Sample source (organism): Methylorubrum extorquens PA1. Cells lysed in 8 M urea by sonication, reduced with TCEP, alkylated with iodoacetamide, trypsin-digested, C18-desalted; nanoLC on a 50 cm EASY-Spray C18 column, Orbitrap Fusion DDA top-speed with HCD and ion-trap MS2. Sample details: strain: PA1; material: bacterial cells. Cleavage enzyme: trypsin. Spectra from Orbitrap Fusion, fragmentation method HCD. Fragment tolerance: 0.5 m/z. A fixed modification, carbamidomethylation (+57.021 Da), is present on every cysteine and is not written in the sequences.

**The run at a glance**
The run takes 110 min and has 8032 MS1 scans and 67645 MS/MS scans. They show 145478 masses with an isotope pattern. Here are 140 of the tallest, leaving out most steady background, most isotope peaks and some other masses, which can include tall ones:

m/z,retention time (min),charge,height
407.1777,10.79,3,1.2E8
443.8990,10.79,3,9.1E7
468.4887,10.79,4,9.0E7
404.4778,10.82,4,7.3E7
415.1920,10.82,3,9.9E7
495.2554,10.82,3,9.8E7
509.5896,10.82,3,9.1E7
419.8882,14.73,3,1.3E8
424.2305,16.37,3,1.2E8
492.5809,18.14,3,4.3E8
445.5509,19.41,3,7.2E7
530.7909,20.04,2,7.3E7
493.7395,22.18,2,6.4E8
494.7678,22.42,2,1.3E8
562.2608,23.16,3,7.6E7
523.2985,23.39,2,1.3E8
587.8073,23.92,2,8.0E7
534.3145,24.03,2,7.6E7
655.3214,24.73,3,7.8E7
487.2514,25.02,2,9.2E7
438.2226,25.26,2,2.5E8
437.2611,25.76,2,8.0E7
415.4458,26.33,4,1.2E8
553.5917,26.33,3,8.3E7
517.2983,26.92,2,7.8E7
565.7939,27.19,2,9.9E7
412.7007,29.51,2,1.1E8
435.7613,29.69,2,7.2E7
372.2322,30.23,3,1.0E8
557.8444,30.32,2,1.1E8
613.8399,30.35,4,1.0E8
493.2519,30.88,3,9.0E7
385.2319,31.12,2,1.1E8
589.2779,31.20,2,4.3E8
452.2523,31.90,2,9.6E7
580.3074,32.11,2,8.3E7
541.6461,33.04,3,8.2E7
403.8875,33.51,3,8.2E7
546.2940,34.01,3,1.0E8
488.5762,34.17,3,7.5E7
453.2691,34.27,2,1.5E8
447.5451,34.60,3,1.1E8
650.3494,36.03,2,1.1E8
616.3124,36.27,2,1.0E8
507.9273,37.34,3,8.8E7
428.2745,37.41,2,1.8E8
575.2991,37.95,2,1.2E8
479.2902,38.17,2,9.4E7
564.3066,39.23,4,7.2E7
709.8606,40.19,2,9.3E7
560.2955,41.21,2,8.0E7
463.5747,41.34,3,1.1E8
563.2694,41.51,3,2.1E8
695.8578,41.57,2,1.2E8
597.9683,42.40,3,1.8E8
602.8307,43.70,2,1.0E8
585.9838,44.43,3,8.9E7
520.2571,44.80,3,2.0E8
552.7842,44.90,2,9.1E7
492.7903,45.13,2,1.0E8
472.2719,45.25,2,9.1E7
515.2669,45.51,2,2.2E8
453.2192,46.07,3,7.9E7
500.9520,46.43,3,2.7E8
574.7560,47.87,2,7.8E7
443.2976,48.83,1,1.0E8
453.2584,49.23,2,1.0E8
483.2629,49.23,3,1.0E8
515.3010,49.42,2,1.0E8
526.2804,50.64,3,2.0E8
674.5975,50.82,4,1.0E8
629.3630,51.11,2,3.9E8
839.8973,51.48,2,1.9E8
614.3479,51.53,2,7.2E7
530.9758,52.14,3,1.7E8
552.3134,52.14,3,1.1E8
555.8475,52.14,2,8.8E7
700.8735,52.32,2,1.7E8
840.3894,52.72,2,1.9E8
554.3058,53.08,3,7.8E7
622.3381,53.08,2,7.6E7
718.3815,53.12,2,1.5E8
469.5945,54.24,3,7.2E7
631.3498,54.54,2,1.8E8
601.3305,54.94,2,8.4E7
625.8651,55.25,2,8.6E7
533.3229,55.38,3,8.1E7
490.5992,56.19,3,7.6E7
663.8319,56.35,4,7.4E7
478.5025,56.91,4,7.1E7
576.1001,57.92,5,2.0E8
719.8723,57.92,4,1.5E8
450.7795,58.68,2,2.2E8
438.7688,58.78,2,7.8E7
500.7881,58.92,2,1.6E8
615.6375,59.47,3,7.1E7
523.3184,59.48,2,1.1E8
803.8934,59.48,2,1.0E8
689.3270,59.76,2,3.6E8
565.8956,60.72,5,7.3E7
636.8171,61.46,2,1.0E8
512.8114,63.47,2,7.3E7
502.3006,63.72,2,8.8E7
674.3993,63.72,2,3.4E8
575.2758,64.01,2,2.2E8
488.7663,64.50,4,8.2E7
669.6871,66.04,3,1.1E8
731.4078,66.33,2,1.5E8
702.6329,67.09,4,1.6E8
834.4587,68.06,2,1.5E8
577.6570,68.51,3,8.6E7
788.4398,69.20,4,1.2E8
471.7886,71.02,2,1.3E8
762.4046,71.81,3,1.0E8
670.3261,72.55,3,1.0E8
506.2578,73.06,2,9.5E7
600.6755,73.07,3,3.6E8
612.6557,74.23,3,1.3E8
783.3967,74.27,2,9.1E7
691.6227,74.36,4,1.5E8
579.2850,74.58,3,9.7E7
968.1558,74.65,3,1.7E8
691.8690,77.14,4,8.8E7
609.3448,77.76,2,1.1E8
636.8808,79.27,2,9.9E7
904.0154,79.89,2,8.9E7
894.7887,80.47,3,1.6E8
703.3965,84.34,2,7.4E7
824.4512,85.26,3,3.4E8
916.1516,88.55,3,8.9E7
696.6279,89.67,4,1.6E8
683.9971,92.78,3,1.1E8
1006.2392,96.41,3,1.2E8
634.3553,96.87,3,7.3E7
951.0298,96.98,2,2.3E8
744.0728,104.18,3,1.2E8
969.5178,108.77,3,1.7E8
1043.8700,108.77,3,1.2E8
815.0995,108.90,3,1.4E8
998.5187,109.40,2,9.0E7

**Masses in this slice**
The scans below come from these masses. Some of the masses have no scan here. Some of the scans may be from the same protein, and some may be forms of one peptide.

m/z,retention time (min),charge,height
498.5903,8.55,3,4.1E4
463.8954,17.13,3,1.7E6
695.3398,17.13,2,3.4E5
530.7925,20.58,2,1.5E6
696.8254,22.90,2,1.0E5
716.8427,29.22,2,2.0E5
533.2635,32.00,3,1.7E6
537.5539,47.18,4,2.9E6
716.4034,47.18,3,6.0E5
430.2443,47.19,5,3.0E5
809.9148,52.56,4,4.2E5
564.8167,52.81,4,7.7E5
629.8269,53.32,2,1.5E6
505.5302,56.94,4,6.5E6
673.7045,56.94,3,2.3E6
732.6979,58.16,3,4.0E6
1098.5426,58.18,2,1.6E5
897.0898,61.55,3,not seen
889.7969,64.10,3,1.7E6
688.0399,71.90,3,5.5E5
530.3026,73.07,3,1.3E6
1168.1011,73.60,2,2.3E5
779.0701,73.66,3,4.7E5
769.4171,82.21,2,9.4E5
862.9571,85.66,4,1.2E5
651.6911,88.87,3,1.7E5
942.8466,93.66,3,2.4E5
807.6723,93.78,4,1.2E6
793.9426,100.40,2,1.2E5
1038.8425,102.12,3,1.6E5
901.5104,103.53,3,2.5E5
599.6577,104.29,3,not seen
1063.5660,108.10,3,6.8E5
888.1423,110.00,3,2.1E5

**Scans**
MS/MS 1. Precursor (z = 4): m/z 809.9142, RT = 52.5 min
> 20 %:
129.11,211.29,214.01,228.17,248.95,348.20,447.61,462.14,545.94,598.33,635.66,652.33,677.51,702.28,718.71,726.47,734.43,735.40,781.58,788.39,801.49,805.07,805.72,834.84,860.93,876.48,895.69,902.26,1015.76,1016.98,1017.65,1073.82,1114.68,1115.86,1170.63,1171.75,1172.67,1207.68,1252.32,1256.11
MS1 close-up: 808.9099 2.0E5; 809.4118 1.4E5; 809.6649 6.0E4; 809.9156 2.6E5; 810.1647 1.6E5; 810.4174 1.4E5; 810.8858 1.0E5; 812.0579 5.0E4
Fragment ions: 228.17 -> b2; 545.94 -> b11²⁺; 598.33 -> b6; 726.47 -> b7; 734.43 -> y6; 735.40 -> y6 M+1; 781.58 -> y22³⁺; 834.84 -> b25³⁺; 860.93 -> b17²⁺; 876.48 -> y8; 902.26 -> y17²⁺; 1073.82 -> y20²⁺; 1171.75 -> y22²⁺; 1256.11 -> y24²⁺
Suggested sequence: ARPAAMKPAPVLDDTGKPIVGNCAAPDFEAR picked at isotope +1
Estimated confidence: 85%
From: Uncharacterized protein (TK0001_3365, A0A2N9ARG0, Methylorubrum extorquens)

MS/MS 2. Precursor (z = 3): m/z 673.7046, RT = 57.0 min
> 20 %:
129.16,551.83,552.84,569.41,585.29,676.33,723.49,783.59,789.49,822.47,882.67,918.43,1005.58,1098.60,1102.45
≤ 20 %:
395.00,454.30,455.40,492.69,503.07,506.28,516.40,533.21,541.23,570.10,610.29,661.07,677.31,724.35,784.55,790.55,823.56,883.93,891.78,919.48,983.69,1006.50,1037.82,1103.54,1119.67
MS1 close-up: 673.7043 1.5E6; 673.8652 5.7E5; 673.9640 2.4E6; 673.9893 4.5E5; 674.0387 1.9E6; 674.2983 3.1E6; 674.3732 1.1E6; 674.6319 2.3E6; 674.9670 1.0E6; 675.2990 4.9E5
Fragment ions: 454.30 -> y4; 492.69 -> y9²⁺; 569.41 -> y5; 610.29 -> b6 or b12-H2O²⁺; 723.49 -> b7; 724.35 -> b7 M+1; 783.59 -> y7 or b15²⁺; 822.47 -> b8; 823.56 -> b8 M+1; 882.67 -> y8; 983.69 -> y9; 1098.60 -> y10; 1119.67 -> b11-H2O
Suggested sequence: AAVRPDLVVDTVTLDHAAR
Estimated confidence: 99%
From: Urease accessory protein UreE (ureE, A0A1S1P7K5, Methylorubrum extorquens)

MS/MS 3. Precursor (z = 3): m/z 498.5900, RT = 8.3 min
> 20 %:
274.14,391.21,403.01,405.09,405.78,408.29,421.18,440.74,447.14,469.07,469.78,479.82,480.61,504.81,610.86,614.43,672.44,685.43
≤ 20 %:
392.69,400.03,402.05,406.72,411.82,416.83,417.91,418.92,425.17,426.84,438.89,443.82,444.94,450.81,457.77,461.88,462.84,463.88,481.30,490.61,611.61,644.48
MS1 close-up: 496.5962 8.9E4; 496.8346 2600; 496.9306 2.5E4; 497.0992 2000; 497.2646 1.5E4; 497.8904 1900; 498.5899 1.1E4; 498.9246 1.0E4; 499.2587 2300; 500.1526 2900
Fragment ions: 274.14 -> y2; 405.09 -> b9²⁺; 411.82 -> y8²⁺; 469.07 -> b11²⁺; 504.81 -> b12²⁺; 610.86 -> b14²⁺; 614.43 -> y6; 672.44 -> b8; 685.43 -> y7
Suggested sequence: RAASGASAHAGAPDVR
Estimated confidence: 99%
From: UvrABC system protein A (uvrA, A0A2N9AHS4, Methylorubrum extorquens)

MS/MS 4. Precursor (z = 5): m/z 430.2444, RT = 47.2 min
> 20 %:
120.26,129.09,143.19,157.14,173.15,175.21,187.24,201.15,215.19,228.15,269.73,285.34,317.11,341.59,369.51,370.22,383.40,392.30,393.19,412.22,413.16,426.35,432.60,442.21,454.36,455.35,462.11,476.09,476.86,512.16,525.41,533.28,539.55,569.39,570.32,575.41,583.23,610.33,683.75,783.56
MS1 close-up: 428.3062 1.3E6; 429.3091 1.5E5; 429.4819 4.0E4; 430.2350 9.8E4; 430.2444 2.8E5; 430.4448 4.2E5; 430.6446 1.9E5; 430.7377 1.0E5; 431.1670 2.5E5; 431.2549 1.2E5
Fragment ions: 157.14 -> y1-H2O; 175.21 -> y1; 285.34 -> y5²⁺; 392.30 -> y7²⁺; 426.35 -> b8²⁺; 454.36 -> y4; 455.35 -> y4 M+1; 476.09 -> b9²⁺; 525.41 -> b10²⁺; 569.39 -> y5; 570.32 -> y5 M+1; 583.23 -> b11²⁺; 783.56 -> y7
Suggested sequence: KAAVRPDLVVDTVTLDHAAR
Estimated confidence: 99%
From: Urease accessory protein UreE (ureE, A0A1S1P7K5, Methylorubrum extorquens)

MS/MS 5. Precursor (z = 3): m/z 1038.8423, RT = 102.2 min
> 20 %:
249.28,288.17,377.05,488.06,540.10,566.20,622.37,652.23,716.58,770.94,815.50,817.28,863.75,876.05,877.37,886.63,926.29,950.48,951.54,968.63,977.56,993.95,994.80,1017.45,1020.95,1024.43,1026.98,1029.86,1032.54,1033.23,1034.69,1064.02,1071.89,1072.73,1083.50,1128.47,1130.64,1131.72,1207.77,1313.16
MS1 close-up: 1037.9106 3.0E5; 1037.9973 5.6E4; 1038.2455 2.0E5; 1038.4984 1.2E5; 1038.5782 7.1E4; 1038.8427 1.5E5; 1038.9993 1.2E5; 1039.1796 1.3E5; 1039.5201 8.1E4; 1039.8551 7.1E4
Fragment ions: 288.17 -> y2; 566.20 -> y10²⁺; 622.37 -> y11²⁺; 716.58 -> y6; 815.50 -> y7; 877.37 -> b18-H2O²⁺; 886.63 -> y8 or b18²⁺; 1029.86 -> y19²⁺; 1032.54 -> parent-H2O³⁺; 1130.64 -> y10; 1131.72 -> y10 M+1
Suggested sequence: SSGHAPSFTPSLEGDDDAVLPFAVEALDLR picked at isotope +1
Estimated confidence: 90%
From: Hsp33 family molecular chaperone (BK022_00675, A0A1S1P5E0, Methylorubrum extorquens)

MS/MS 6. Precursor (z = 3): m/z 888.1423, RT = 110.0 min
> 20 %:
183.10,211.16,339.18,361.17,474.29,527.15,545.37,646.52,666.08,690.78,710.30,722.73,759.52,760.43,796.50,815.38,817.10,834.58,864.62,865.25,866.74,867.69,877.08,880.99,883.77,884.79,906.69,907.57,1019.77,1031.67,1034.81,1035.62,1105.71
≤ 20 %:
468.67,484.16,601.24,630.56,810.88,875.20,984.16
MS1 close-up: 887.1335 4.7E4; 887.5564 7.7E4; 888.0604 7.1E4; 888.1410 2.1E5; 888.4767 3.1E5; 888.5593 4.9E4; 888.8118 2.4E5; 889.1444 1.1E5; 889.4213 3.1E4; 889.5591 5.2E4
Fragment ions: 361.17 -> y3; 474.29 -> y4; 545.37 -> y5; 646.52 -> y6; 722.73 -> y14²⁺; 759.52 -> y7; 760.43 -> y7 M+1; 815.38 -> b16²⁺ or b8-H2O; 834.58 -> b17-H2O²⁺; 906.69 -> y8; 1019.77 -> b10; 1034.81 -> y10; 1035.62 -> y10 M+1; 1105.71 -> y11
Suggested sequence: AAFDDLLSGEVTPIQAGAFLTALSVR
Estimated confidence: 90%
From: Anthranilate phosphoribosyltransferase (trpD, A9W900, Methylorubrum extorquens)

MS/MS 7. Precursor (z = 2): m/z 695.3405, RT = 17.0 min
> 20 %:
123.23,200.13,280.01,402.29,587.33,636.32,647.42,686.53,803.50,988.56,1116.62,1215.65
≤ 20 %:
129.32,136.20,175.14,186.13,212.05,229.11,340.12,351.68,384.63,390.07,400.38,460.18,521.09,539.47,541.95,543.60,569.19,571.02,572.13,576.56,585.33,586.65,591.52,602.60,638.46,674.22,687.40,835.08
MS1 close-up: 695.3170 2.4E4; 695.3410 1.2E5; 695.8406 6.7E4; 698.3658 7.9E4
Fragment ions: 175.14 -> y1; 186.13 -> b3; 229.11 -> a4; 460.18 -> y3 or y7²⁺; 569.19 -> b8-H2O; 587.33 -> b8; 638.46 -> y12²⁺; 686.53 -> parent-H2O²⁺; 803.50 -> y6; 988.56 -> y8-NH3; 1116.62 -> y10-NH3; 1215.65 -> b13
Suggested sequence: GGAAGASDLTERER
Estimated confidence: 90%
From: Glutathione synthetase (gshB, A0AAX3WL19, Methylorubrum extorquens)

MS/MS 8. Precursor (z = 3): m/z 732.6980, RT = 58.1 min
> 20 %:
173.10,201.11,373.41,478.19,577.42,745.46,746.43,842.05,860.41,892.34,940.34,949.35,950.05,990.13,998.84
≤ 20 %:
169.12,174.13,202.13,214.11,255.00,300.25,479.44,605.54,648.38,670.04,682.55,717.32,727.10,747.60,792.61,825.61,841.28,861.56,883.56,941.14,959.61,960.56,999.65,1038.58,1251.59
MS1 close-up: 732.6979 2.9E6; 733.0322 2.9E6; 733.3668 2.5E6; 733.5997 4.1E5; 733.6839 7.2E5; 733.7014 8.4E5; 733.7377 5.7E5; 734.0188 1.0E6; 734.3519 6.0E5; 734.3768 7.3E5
Fragment ions: 173.10 -> a2; 201.11 -> b2; 300.25 -> b3; 373.41 -> y7²⁺; 478.19 -> y4; 577.42 -> y5; 648.38 -> y6; 670.04 -> y12²⁺; 717.32 -> b13-H2O²⁺; 745.46 -> y7; 746.43 -> y7 M+1; 841.28 -> y15²⁺ or b8-NH3; 860.41 -> y8; 861.56 -> y8 M+1; 892.34 -> y16²⁺; 940.34 -> y17-H2O²⁺ or y17-NH3²⁺; 949.35 -> y17²⁺; 959.61 -> y9; 998.84 -> y18²⁺
Suggested sequence: SLVNTVEDHEIVDPAVSSER
Estimated confidence: 99%
From: Hsp33 family molecular chaperone (BK022_00675, A0A1S1P5E0, Methylorubrum extorquens)

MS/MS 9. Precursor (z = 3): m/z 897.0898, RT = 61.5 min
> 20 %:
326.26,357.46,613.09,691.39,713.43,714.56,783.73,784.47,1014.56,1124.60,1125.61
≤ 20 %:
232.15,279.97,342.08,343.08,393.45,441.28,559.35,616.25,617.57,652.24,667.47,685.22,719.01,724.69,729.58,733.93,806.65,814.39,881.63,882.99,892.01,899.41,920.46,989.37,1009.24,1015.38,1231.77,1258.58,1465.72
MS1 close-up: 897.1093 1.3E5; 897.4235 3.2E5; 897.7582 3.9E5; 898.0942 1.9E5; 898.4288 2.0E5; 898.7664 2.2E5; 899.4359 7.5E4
Fragment ions: 232.15 -> y2; 357.46 -> y7²⁺; 559.35 -> y5; 613.09 -> y12²⁺; 616.25 -> y6; 713.43 -> y7; 714.56 -> y7 M+1; 783.73 -> y15²⁺; 784.47 -> y8; 899.41 -> y9; 989.37 -> b18²⁺; 1014.56 -> y10; 1015.38 -> y10 M+1; 1124.60 -> b10; 1125.61 -> b10 M+1; 1465.72 -> b13
Suggested sequence: LGRPVEIDDEPEDPLDDAPGPTEGR
Estimated confidence: 90%
From: UvrABC system protein A (uvrA, A0A2N9AHS4, Methylorubrum extorquens)

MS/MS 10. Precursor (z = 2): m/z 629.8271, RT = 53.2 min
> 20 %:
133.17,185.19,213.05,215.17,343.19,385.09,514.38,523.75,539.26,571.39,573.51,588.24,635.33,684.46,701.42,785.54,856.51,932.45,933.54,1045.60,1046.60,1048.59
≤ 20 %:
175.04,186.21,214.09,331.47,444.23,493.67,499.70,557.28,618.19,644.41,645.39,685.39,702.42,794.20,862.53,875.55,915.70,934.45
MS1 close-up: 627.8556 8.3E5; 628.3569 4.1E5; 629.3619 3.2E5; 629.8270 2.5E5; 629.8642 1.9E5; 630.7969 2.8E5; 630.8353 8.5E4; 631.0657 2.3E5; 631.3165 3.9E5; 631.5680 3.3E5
Fragment ions: 175.04 -> y1; 215.17 -> a2; 514.38 -> y4; 557.28 -> b5-H2O; 571.39 -> y5; 684.46 -> y6; 685.39 -> y6 M+1; 785.54 -> y7; 856.51 -> y8
Suggested sequence: EICATIGPELR
Estimated confidence: 99%
From: Glutathione synthetase (gshB, A0AAX3WL19, Methylorubrum extorquens)

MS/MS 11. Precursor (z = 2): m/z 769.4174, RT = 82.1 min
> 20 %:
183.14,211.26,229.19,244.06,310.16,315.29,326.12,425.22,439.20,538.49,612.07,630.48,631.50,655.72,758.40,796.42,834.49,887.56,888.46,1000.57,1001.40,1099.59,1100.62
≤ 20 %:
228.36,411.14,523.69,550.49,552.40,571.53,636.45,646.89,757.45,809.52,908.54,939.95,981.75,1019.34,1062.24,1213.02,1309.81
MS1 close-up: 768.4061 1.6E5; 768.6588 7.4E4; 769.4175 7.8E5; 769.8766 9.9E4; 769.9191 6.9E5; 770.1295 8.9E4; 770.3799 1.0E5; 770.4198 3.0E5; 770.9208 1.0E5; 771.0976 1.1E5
Fragment ions: 211.26 -> b2-H2O; 229.19 -> b2; 244.06 -> y2; 315.29 -> y3; 326.12 -> b3; 411.14 -> a4; 439.20 -> b4; 538.49 -> b5; 550.49 -> y9²⁺; 630.48 -> y5; 631.50 -> y5 M+1; 655.72 -> y11²⁺; 758.40 -> y6; 887.56 -> y7; 908.54 -> b8; 1000.57 -> y8; 1001.40 -> y8 M+1; 1099.59 -> y9; 1100.62 -> y9 M+1; 1213.02 -> y10; 1309.81 -> y11
Suggested sequence: IDPLVLEQWEAPK
Estimated confidence: 99%
From: Urease accessory protein UreE (ureE, B7KRX9, Methylorubrum extorquens)

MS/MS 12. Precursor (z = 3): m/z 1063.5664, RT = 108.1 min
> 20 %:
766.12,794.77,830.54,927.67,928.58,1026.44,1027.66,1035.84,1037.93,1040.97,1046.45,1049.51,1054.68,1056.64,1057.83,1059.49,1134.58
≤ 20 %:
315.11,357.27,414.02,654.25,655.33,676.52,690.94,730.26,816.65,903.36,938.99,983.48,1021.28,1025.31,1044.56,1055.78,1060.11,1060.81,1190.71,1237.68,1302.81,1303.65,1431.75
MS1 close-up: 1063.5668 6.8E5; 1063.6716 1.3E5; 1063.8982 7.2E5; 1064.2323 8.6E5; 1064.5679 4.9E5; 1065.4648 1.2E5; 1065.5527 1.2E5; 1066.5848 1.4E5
Fragment ions: 655.33 -> b5; 766.12 -> b14²⁺ or y14²⁺; 794.77 -> b15²⁺; 830.54 -> y8; 927.67 -> y9; 928.58 -> y9 M+1; 1026.44 -> y10; 1057.83 -> parent-H2O³⁺; 1134.58 -> b10; 1302.81 -> y12 or b12; 1431.75 -> b13
Suggested sequence: (+43.01)-LAWQLGGEHVPAEVGAEVLYVPASAAELIR
Estimated confidence: 40%
From: Urease accessory protein UreE (ureE, A0A1S1P7K5, Methylorubrum extorquens), if the peptide is right

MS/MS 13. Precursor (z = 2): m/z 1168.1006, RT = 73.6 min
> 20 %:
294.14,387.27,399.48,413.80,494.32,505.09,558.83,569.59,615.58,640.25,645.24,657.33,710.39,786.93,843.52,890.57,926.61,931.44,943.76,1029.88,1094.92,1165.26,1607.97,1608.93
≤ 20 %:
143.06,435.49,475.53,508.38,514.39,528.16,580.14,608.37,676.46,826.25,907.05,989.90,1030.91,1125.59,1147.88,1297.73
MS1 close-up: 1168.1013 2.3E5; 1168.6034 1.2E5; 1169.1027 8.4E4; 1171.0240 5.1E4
Fragment ions: 294.14 -> y2; 494.32 -> y4; 640.25 -> b7-NH3; 657.33 -> b7; 710.39 -> b8-H2O; 843.52 -> y7; 1607.97 -> y15
Suggested sequence: AQLGTDAAPASQAPVNTTFTVFK
Estimated confidence: 90%
From: Transmembrane protein (BK022_20475, A0A1S1P0Q9, Methylorubrum extorquens)

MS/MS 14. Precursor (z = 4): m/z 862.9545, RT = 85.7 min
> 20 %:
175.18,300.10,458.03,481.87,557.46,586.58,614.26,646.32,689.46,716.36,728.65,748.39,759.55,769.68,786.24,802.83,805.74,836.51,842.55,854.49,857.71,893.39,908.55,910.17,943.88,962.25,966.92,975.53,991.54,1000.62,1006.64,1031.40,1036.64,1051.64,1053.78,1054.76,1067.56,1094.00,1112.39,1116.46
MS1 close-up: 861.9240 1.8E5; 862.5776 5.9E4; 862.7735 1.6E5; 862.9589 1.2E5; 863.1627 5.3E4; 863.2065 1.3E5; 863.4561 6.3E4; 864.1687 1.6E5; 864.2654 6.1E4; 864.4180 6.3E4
Fragment ions: none made
Suggested sequence: unidentified

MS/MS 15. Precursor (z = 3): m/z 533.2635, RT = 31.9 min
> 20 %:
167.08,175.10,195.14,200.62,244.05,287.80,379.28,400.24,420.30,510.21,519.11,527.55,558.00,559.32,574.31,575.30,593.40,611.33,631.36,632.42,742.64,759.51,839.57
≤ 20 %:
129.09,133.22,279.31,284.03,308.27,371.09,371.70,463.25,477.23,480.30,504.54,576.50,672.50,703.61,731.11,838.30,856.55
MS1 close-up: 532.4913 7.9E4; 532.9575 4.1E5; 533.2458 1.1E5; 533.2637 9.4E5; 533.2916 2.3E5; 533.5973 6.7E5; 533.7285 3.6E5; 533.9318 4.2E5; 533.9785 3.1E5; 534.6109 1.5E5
Fragment ions: 167.08 -> a2; 175.10 -> y1; 195.14 -> b2; 287.80 -> y5²⁺; 308.27 -> b3; 379.28 -> b4; 420.30 -> b8²⁺; 477.23 -> y4; 510.21 -> b5; 527.55 -> parent-H2O³⁺; 574.31 -> y5; 611.33 -> b6; 631.36 -> y6; 632.42 -> y6 M+1; 703.61 -> b14-H2O²⁺; 759.51 -> y7; 839.57 -> b8
Suggested sequence: GHLAMTIDQGPSQSR
Estimated confidence: 99%
From: Hsp33 family molecular chaperone (BK022_00675, A0A1S1P5E0, Methylorubrum extorquens)

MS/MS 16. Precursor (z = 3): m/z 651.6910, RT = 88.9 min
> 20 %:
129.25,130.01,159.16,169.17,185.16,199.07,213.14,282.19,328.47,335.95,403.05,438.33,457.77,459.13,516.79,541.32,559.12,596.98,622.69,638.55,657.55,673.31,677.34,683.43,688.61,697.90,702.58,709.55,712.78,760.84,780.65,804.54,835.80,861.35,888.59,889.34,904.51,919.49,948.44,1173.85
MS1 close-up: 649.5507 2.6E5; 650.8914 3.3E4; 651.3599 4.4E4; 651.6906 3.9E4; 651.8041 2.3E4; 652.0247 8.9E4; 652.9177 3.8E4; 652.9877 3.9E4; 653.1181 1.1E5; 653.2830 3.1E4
Fragment ions: 129.25 -> a1; 159.16 -> immonium W; 702.58 -> y6; 709.55 -> b7; 780.65 -> b8; 888.59 -> y7; 1173.85 -> y10
Suggested sequence: RLGGPDLAVSVWDAIEVR
Estimated confidence: 90%
From: Glutathione synthetase (gshB, A0AAX3WL19, Methylorubrum extorquens)

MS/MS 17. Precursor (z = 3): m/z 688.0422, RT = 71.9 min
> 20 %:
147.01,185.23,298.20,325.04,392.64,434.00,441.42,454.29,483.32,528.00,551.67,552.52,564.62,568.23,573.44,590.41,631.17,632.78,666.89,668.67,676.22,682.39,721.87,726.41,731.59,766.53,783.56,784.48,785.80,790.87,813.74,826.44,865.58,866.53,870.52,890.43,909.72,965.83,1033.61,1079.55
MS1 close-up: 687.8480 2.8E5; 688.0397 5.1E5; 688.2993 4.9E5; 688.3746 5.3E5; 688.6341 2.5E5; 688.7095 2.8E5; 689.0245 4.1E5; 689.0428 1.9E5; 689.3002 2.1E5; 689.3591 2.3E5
Fragment ions: none made
Suggested sequence: no reliable match

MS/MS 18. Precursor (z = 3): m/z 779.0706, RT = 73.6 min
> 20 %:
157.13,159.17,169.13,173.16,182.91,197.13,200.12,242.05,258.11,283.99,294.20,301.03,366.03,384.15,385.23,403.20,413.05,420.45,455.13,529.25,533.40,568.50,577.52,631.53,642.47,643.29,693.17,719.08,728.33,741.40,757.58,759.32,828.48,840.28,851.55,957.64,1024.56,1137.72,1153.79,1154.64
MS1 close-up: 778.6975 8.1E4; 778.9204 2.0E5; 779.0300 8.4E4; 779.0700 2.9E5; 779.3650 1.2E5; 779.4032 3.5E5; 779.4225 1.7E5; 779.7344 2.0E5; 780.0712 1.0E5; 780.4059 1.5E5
Fragment ions: 157.13 -> b3²⁺; 200.12 -> b2; 294.20 -> y2; 529.25 -> y9²⁺; 577.52 -> y10²⁺; 631.53 -> b14-H2O²⁺; 728.33 -> b8; 840.28 -> y16²⁺; 957.64 -> y8; 1153.79 -> y10; 1154.64 -> y10 M+1
Suggested sequence: AQLGTDAAPASQAPVNTTFTVFK
Estimated confidence: 90%
From: Transmembrane protein (BK022_20475, A0A1S1P0Q9, Methylorubrum extorquens)

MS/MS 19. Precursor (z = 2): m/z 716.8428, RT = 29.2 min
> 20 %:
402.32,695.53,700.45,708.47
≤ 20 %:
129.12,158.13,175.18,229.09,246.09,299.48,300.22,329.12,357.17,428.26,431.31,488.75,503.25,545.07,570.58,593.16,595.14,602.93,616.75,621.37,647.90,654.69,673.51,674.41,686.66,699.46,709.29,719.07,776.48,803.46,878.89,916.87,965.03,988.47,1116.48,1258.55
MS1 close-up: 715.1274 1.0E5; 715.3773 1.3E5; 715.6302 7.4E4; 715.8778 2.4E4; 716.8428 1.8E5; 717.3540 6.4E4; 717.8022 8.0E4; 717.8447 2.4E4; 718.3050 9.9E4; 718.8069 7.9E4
Against scan 7, the neutral mass is about 43.00 Da heavier. The peaks in common include scan 7's y1 and y6. Shifted by that mass: scan 7's b3 to 229.09, b13 to 1258.55.
Fragment ions: 175.18 -> y1; 229.09 -> b3; 300.22 -> b4; 329.12 -> a5; 357.17 -> b5; 428.26 -> b6; 503.25 -> y8²⁺; 602.93 -> y11²⁺; 803.46 -> y6; 988.47 -> y8-NH3; 1116.48 -> y10-NH3; 1258.55 -> b13
Suggested sequence: (+43.01)-GGAAGASDLTERER
Estimated confidence: 85%
From: Glutathione synthetase (gshB, A0AAX3WL19, Methylorubrum extorquens)

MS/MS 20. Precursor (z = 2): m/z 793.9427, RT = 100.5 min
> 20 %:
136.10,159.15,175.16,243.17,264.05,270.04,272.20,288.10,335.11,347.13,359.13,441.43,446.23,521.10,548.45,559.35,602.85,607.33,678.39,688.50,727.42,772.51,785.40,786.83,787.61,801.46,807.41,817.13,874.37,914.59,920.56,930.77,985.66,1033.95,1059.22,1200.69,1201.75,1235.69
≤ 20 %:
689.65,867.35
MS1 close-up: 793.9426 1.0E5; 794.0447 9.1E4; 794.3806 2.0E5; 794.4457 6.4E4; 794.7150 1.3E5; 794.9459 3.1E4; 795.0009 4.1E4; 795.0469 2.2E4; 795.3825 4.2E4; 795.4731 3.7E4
Fragment ions: 175.16 -> y1; 272.20 -> y2-H2O; 288.10 -> b3; 347.13 -> y3; 359.13 -> a4; 446.23 -> y4; 548.45 -> y10-H2O²⁺; 559.35 -> y5; 688.50 -> y6; 801.46 -> y7; 914.59 -> y8; 985.66 -> y9; 1200.69 -> y11; 1201.75 -> y11 M+1
Suggested sequence: SSLVSQALLELVGDR
Estimated confidence: 99%
From: UvrABC system protein A (uvrA, A0A2N9AHS4, Methylorubrum extorquens)

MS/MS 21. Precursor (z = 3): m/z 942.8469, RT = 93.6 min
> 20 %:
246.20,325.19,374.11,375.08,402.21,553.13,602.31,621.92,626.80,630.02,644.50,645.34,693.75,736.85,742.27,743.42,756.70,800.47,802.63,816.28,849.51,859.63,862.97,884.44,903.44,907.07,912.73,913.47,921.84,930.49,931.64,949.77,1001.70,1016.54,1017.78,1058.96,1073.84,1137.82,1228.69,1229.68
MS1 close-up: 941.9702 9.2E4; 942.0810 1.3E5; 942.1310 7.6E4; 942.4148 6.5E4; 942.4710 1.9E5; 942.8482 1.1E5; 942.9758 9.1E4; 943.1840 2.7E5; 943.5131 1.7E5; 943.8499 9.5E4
Fragment ions: 246.20 -> y2; 402.21 -> y4; 602.31 -> y6; 630.02 -> b12²⁺; 859.63 -> y9; 903.44 -> b8; 913.47 -> b19²⁺; 930.49 -> y10; 931.64 -> y10 M+1; 1001.70 -> y11; 1016.54 -> b9; 1228.69 -> y14
Suggested sequence: NAYRDIAVLNAGAGLVVAGAAGSLAEGVAR
Estimated confidence: 90%
From: Anthranilate phosphoribosyltransferase (trpD, A9W900, Methylorubrum extorquens)

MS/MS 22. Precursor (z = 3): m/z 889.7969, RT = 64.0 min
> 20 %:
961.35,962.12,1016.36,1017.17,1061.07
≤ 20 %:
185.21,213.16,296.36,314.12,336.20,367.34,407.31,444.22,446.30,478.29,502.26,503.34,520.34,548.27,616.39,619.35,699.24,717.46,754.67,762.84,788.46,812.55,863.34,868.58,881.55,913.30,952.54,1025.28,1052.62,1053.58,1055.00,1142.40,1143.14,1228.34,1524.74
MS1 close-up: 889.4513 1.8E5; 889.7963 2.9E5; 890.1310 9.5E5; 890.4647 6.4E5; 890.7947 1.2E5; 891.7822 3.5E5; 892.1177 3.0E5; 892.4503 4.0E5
Fragment ions: 185.21 -> a2; 213.16 -> b2; 296.36 -> b3-H2O; 314.12 -> b3; 367.34 -> b4-H2O; 446.30 -> y4; 503.34 -> y5; 520.34 -> a5; 548.27 -> b5; 616.39 -> y6; 619.35 -> b6; 717.46 -> y7; 762.84 -> y15²⁺; 788.46 -> y8; 812.55 -> y16²⁺; 863.34 -> y17²⁺ or b17-H2O²⁺; 961.35 -> y19²⁺; 1016.36 -> y20-H2O²⁺ or y20-NH3²⁺; 1025.28 -> y20²⁺; 1053.58 -> y11; 1142.40 -> y22²⁺; 1228.34 -> y24²⁺; 1524.74 -> y15
Suggested sequence: LVTAYAQPVTVQDVEGAHATLGAAER
Estimated confidence: 99%
From: Glutathione synthetase (gshB, A0AAX3WL19, Methylorubrum extorquens)

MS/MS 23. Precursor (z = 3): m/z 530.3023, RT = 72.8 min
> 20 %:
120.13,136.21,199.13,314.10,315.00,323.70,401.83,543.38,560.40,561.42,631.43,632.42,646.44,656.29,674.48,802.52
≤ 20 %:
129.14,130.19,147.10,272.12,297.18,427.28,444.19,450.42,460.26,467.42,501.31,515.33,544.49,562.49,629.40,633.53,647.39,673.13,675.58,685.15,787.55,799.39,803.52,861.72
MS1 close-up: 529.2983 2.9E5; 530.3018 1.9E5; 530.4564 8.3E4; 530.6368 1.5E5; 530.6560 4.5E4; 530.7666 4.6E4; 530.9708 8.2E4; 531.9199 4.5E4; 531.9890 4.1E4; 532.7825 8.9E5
Fragment ions: none made
Suggested sequence: no confident match

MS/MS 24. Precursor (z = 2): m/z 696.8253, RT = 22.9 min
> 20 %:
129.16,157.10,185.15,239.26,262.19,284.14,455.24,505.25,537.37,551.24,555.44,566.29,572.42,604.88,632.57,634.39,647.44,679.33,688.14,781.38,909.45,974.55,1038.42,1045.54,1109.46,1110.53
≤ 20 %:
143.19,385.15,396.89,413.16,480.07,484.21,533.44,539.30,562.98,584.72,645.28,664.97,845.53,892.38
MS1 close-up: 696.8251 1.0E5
Fragment ions: 157.10 -> y1-H2O or a2; 185.15 -> b2; 262.19 -> y2; 284.14 -> b3; 455.24 -> y8²⁺; 484.21 -> b5; 505.25 -> y5; 555.44 -> y10²⁺; 604.88 -> y11²⁺; 634.39 -> y6; 688.14 -> parent-H2O²⁺; 781.38 -> y7; 892.38 -> y8-NH3; 909.45 -> y8; 1038.42 -> y9; 1109.46 -> y10; 1110.53 -> y10 M+1
Suggested sequence: LAVAEQM(+15.99)EGGESR
Estimated confidence: 99%
From: Hsp33 family molecular chaperone (BK022_00675, A0A1S1P5E0, Methylorubrum extorquens)

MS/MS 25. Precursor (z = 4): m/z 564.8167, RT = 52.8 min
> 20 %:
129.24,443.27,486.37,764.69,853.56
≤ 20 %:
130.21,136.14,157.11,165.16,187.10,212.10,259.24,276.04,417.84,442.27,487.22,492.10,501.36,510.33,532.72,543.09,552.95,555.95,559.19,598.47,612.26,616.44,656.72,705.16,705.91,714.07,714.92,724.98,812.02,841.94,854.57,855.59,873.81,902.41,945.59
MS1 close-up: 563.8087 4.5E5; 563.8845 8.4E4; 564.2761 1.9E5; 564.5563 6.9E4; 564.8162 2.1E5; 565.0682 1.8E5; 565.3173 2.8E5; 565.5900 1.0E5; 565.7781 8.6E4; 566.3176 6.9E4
Fragment ions: 259.24 -> a3; 443.27 -> y4; 510.33 -> y14³⁺; 598.47 -> b6-H2O; 616.44 -> b6; 656.72 -> y12²⁺; 705.16 -> y13-H2O²⁺; 714.07 -> y13²⁺; 764.69 -> y14²⁺; 855.59 -> y8; 945.59 -> b9
Suggested sequence: TKGEVTLTDNTLKLEGLPAQK
Estimated confidence: 90%
From: Transmembrane protein (BK022_20475, A0A1S1P0Q9, Methylorubrum extorquens)

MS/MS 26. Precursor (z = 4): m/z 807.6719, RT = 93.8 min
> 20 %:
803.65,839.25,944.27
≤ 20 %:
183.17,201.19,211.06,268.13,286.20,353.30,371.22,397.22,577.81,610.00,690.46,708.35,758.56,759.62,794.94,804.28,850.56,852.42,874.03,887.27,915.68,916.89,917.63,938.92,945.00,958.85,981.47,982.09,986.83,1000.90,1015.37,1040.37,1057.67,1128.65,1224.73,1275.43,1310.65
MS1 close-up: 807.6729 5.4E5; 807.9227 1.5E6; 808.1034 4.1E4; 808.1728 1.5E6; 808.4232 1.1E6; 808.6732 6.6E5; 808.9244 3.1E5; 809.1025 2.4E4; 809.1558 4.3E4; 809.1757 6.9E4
Fragment ions: 201.19 -> a2; 211.06 -> b2-H2O; 268.13 -> b3-H2O; 286.20 -> b3; 371.22 -> a4; 690.46 -> y14²⁺; 850.56 -> y25³⁺; 874.03 -> y26³⁺; 915.68 -> y9; 944.27 -> y28³⁺; 981.47 -> a10 or y29³⁺; 1000.90 -> y30³⁺; 1057.67 -> y11; 1128.65 -> y12; 1310.65 -> y26²⁺
Suggested sequence: EVGLPLATLDDLRGGDPEHNAAALGAVLEGTR
Estimated confidence: 90%
From: Anthranilate phosphoribosyltransferase (trpD, A9W900, Methylorubrum extorquens)

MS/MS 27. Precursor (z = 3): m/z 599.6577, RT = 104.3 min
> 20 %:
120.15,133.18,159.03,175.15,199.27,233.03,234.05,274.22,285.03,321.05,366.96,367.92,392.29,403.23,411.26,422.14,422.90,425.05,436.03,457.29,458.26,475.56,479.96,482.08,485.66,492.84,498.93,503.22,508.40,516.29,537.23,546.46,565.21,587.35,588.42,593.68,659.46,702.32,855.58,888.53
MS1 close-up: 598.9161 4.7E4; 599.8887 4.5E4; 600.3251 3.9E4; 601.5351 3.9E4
Fragment ions: 159.03 -> immonium W; 175.15 -> y1; 274.22 -> y2; 403.23 -> y3; 422.14 -> b5-H2O; 516.29 -> y4; 587.35 -> y5; 588.42 -> y5 M+1; 593.68 -> parent-H2O³⁺; 702.32 -> y6; 888.53 -> y7
Suggested sequence: LGGPDLAVSVWDAIEVR
Estimated confidence: 90%
From: Glutathione synthetase (gshB, A0AAX3WL19, Methylorubrum extorquens)

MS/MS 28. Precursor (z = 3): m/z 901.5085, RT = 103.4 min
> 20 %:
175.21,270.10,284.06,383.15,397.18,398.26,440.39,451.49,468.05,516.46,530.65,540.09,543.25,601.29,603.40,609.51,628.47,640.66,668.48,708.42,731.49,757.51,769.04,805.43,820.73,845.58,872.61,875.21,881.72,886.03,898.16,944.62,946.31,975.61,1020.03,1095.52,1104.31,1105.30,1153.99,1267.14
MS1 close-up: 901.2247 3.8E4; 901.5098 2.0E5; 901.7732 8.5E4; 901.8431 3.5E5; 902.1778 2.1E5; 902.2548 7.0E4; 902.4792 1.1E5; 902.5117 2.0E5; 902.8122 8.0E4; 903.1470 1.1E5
Fragment ions: 175.21 -> y1; 270.10 -> y2-H2O; 284.06 -> b3; 397.18 -> b4; 543.25 -> y5; 708.42 -> b14²⁺; 731.49 -> y7; 944.62 -> y9; 975.61 -> b10-H2O; 1104.31 -> y21²⁺; 1153.99 -> y22²⁺; 1267.14 -> y24²⁺
Suggested sequence: GLILVGIDVIDGHLTEINVTSPTGIR
Estimated confidence: 90%
From: Glutathione synthetase (gshB, A0AAX3WL19, Methylorubrum extorquens)

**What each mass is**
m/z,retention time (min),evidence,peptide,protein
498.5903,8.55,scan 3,RAASGASAHAGAPDVR,uvrA
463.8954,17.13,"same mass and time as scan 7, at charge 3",GGAAGASDLTERER,gshB
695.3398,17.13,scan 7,GGAAGASDLTERER,gshB
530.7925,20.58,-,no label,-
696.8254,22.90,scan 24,LAVAEQM(+15.99)EGGESR,Hsp33 family molecular chaperone (A0A1S1P5E0)
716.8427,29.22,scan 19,(+43.01)-GGAAGASDLTERER,gshB
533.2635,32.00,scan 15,GHLAMTIDQGPSQSR,Hsp33 family molecular chaperone (A0A1S1P5E0)
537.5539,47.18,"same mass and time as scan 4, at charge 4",KAAVRPDLVVDTVTLDHAAR,ureE
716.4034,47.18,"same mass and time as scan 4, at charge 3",KAAVRPDLVVDTVTLDHAAR,ureE
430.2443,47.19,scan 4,KAAVRPDLVVDTVTLDHAAR,ureE
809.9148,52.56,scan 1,ARPAAMKPAPVLDDTGKPIVGNCAAPDFEAR picked at isotope +1,Uncharacterized protein (A0A2N9ARG0)
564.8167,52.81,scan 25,TKGEVTLTDNTLKLEGLPAQK,Transmembrane protein (A0A1S1P0Q9)
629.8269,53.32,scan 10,EICATIGPELR,gshB
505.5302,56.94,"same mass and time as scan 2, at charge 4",AAVRPDLVVDTVTLDHAAR,ureE
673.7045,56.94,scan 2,AAVRPDLVVDTVTLDHAAR,ureE
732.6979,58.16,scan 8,SLVNTVEDHEIVDPAVSSER,Hsp33 family molecular chaperone (A0A1S1P5E0)
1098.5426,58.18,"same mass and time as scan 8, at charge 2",SLVNTVEDHEIVDPAVSSER,Hsp33 family molecular chaperone (A0A1S1P5E0)
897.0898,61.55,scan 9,LGRPVEIDDEPEDPLDDAPGPTEGR,uvrA
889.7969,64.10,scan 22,LVTAYAQPVTVQDVEGAHATLGAAER,gshB
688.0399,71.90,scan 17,no label,-
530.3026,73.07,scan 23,no label,-
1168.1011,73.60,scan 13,AQLGTDAAPASQAPVNTTFTVFK,Transmembrane protein (A0A1S1P0Q9)
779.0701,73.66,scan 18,AQLGTDAAPASQAPVNTTFTVFK,Transmembrane protein (A0A1S1P0Q9)
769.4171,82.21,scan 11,IDPLVLEQWEAPK,ureE
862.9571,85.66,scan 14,no label,-
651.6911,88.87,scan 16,RLGGPDLAVSVWDAIEVR,gshB
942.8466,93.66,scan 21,NAYRDIAVLNAGAGLVVAGAAGSLAEGVAR,trpD
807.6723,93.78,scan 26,EVGLPLATLDDLRGGDPEHNAAALGAVLEGTR,trpD
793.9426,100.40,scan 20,SSLVSQALLELVGDR,uvrA
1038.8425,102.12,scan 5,SSGHAPSFTPSLEGDDDAVLPFAVEALDLR picked at isotope +1,Hsp33 family molecular chaperone (A0A1S1P5E0)
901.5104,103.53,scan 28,GLILVGIDVIDGHLTEINVTSPTGIR,gshB
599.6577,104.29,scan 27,LGGPDLAVSVWDAIEVR,gshB
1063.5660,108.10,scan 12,(+43.01)-LAWQLGGEHVPAEVGAEVLYVPASAAELIR (only a guess),"ureE, if the peptide is right"
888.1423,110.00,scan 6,AAFDDLLSGEVTPIQAGAFLTALSVR,trpD

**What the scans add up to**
- Scans 2 and 4: 2 peptides of Urease accessory protein UreE (ureE, A0A1S1P7K5, Methylorubrum extorquens). These scans cover residues 10-29 of its 208 residues. Scan 12 may belong here too.
- Scans 3, 9 and 20: 3 peptides of UvrABC system protein A (uvrA, A0A2N9AHS4, Methylorubrum extorquens). These scans cover residues 365-380 and 581-620 of its 900 residues.
- Scans 5, 8, 15 and 24: 4 peptides of Hsp33 family molecular chaperone (BK022_00675, A0A1S1P5E0, Methylorubrum extorquens). These scans cover residues 2-31, 128-142, 174-186 and 236-255 of its 335 residues.
- Scans 6, 21 and 26: 3 peptides of Anthranilate phosphoribosyltransferase (trpD, A9W900, Methylorubrum extorquens). These scans cover residues 24-49 and 253-314 of its 337 residues.
- Scans 7, 10, 16, 19, 22, 27 and 28: 6 peptides of Glutathione synthetase (gshB, A0AAX3WL19, Methylorubrum extorquens). These scans cover residues 50-75, 238-262, 265-290 and 294-311 of its 320 residues.
- Scans 13, 18 and 25: 2 peptides of Transmembrane protein (BK022_20475, A0A1S1P0Q9, Methylorubrum extorquens). These scans cover residues 87-107 and 117-139 of its 217 residues.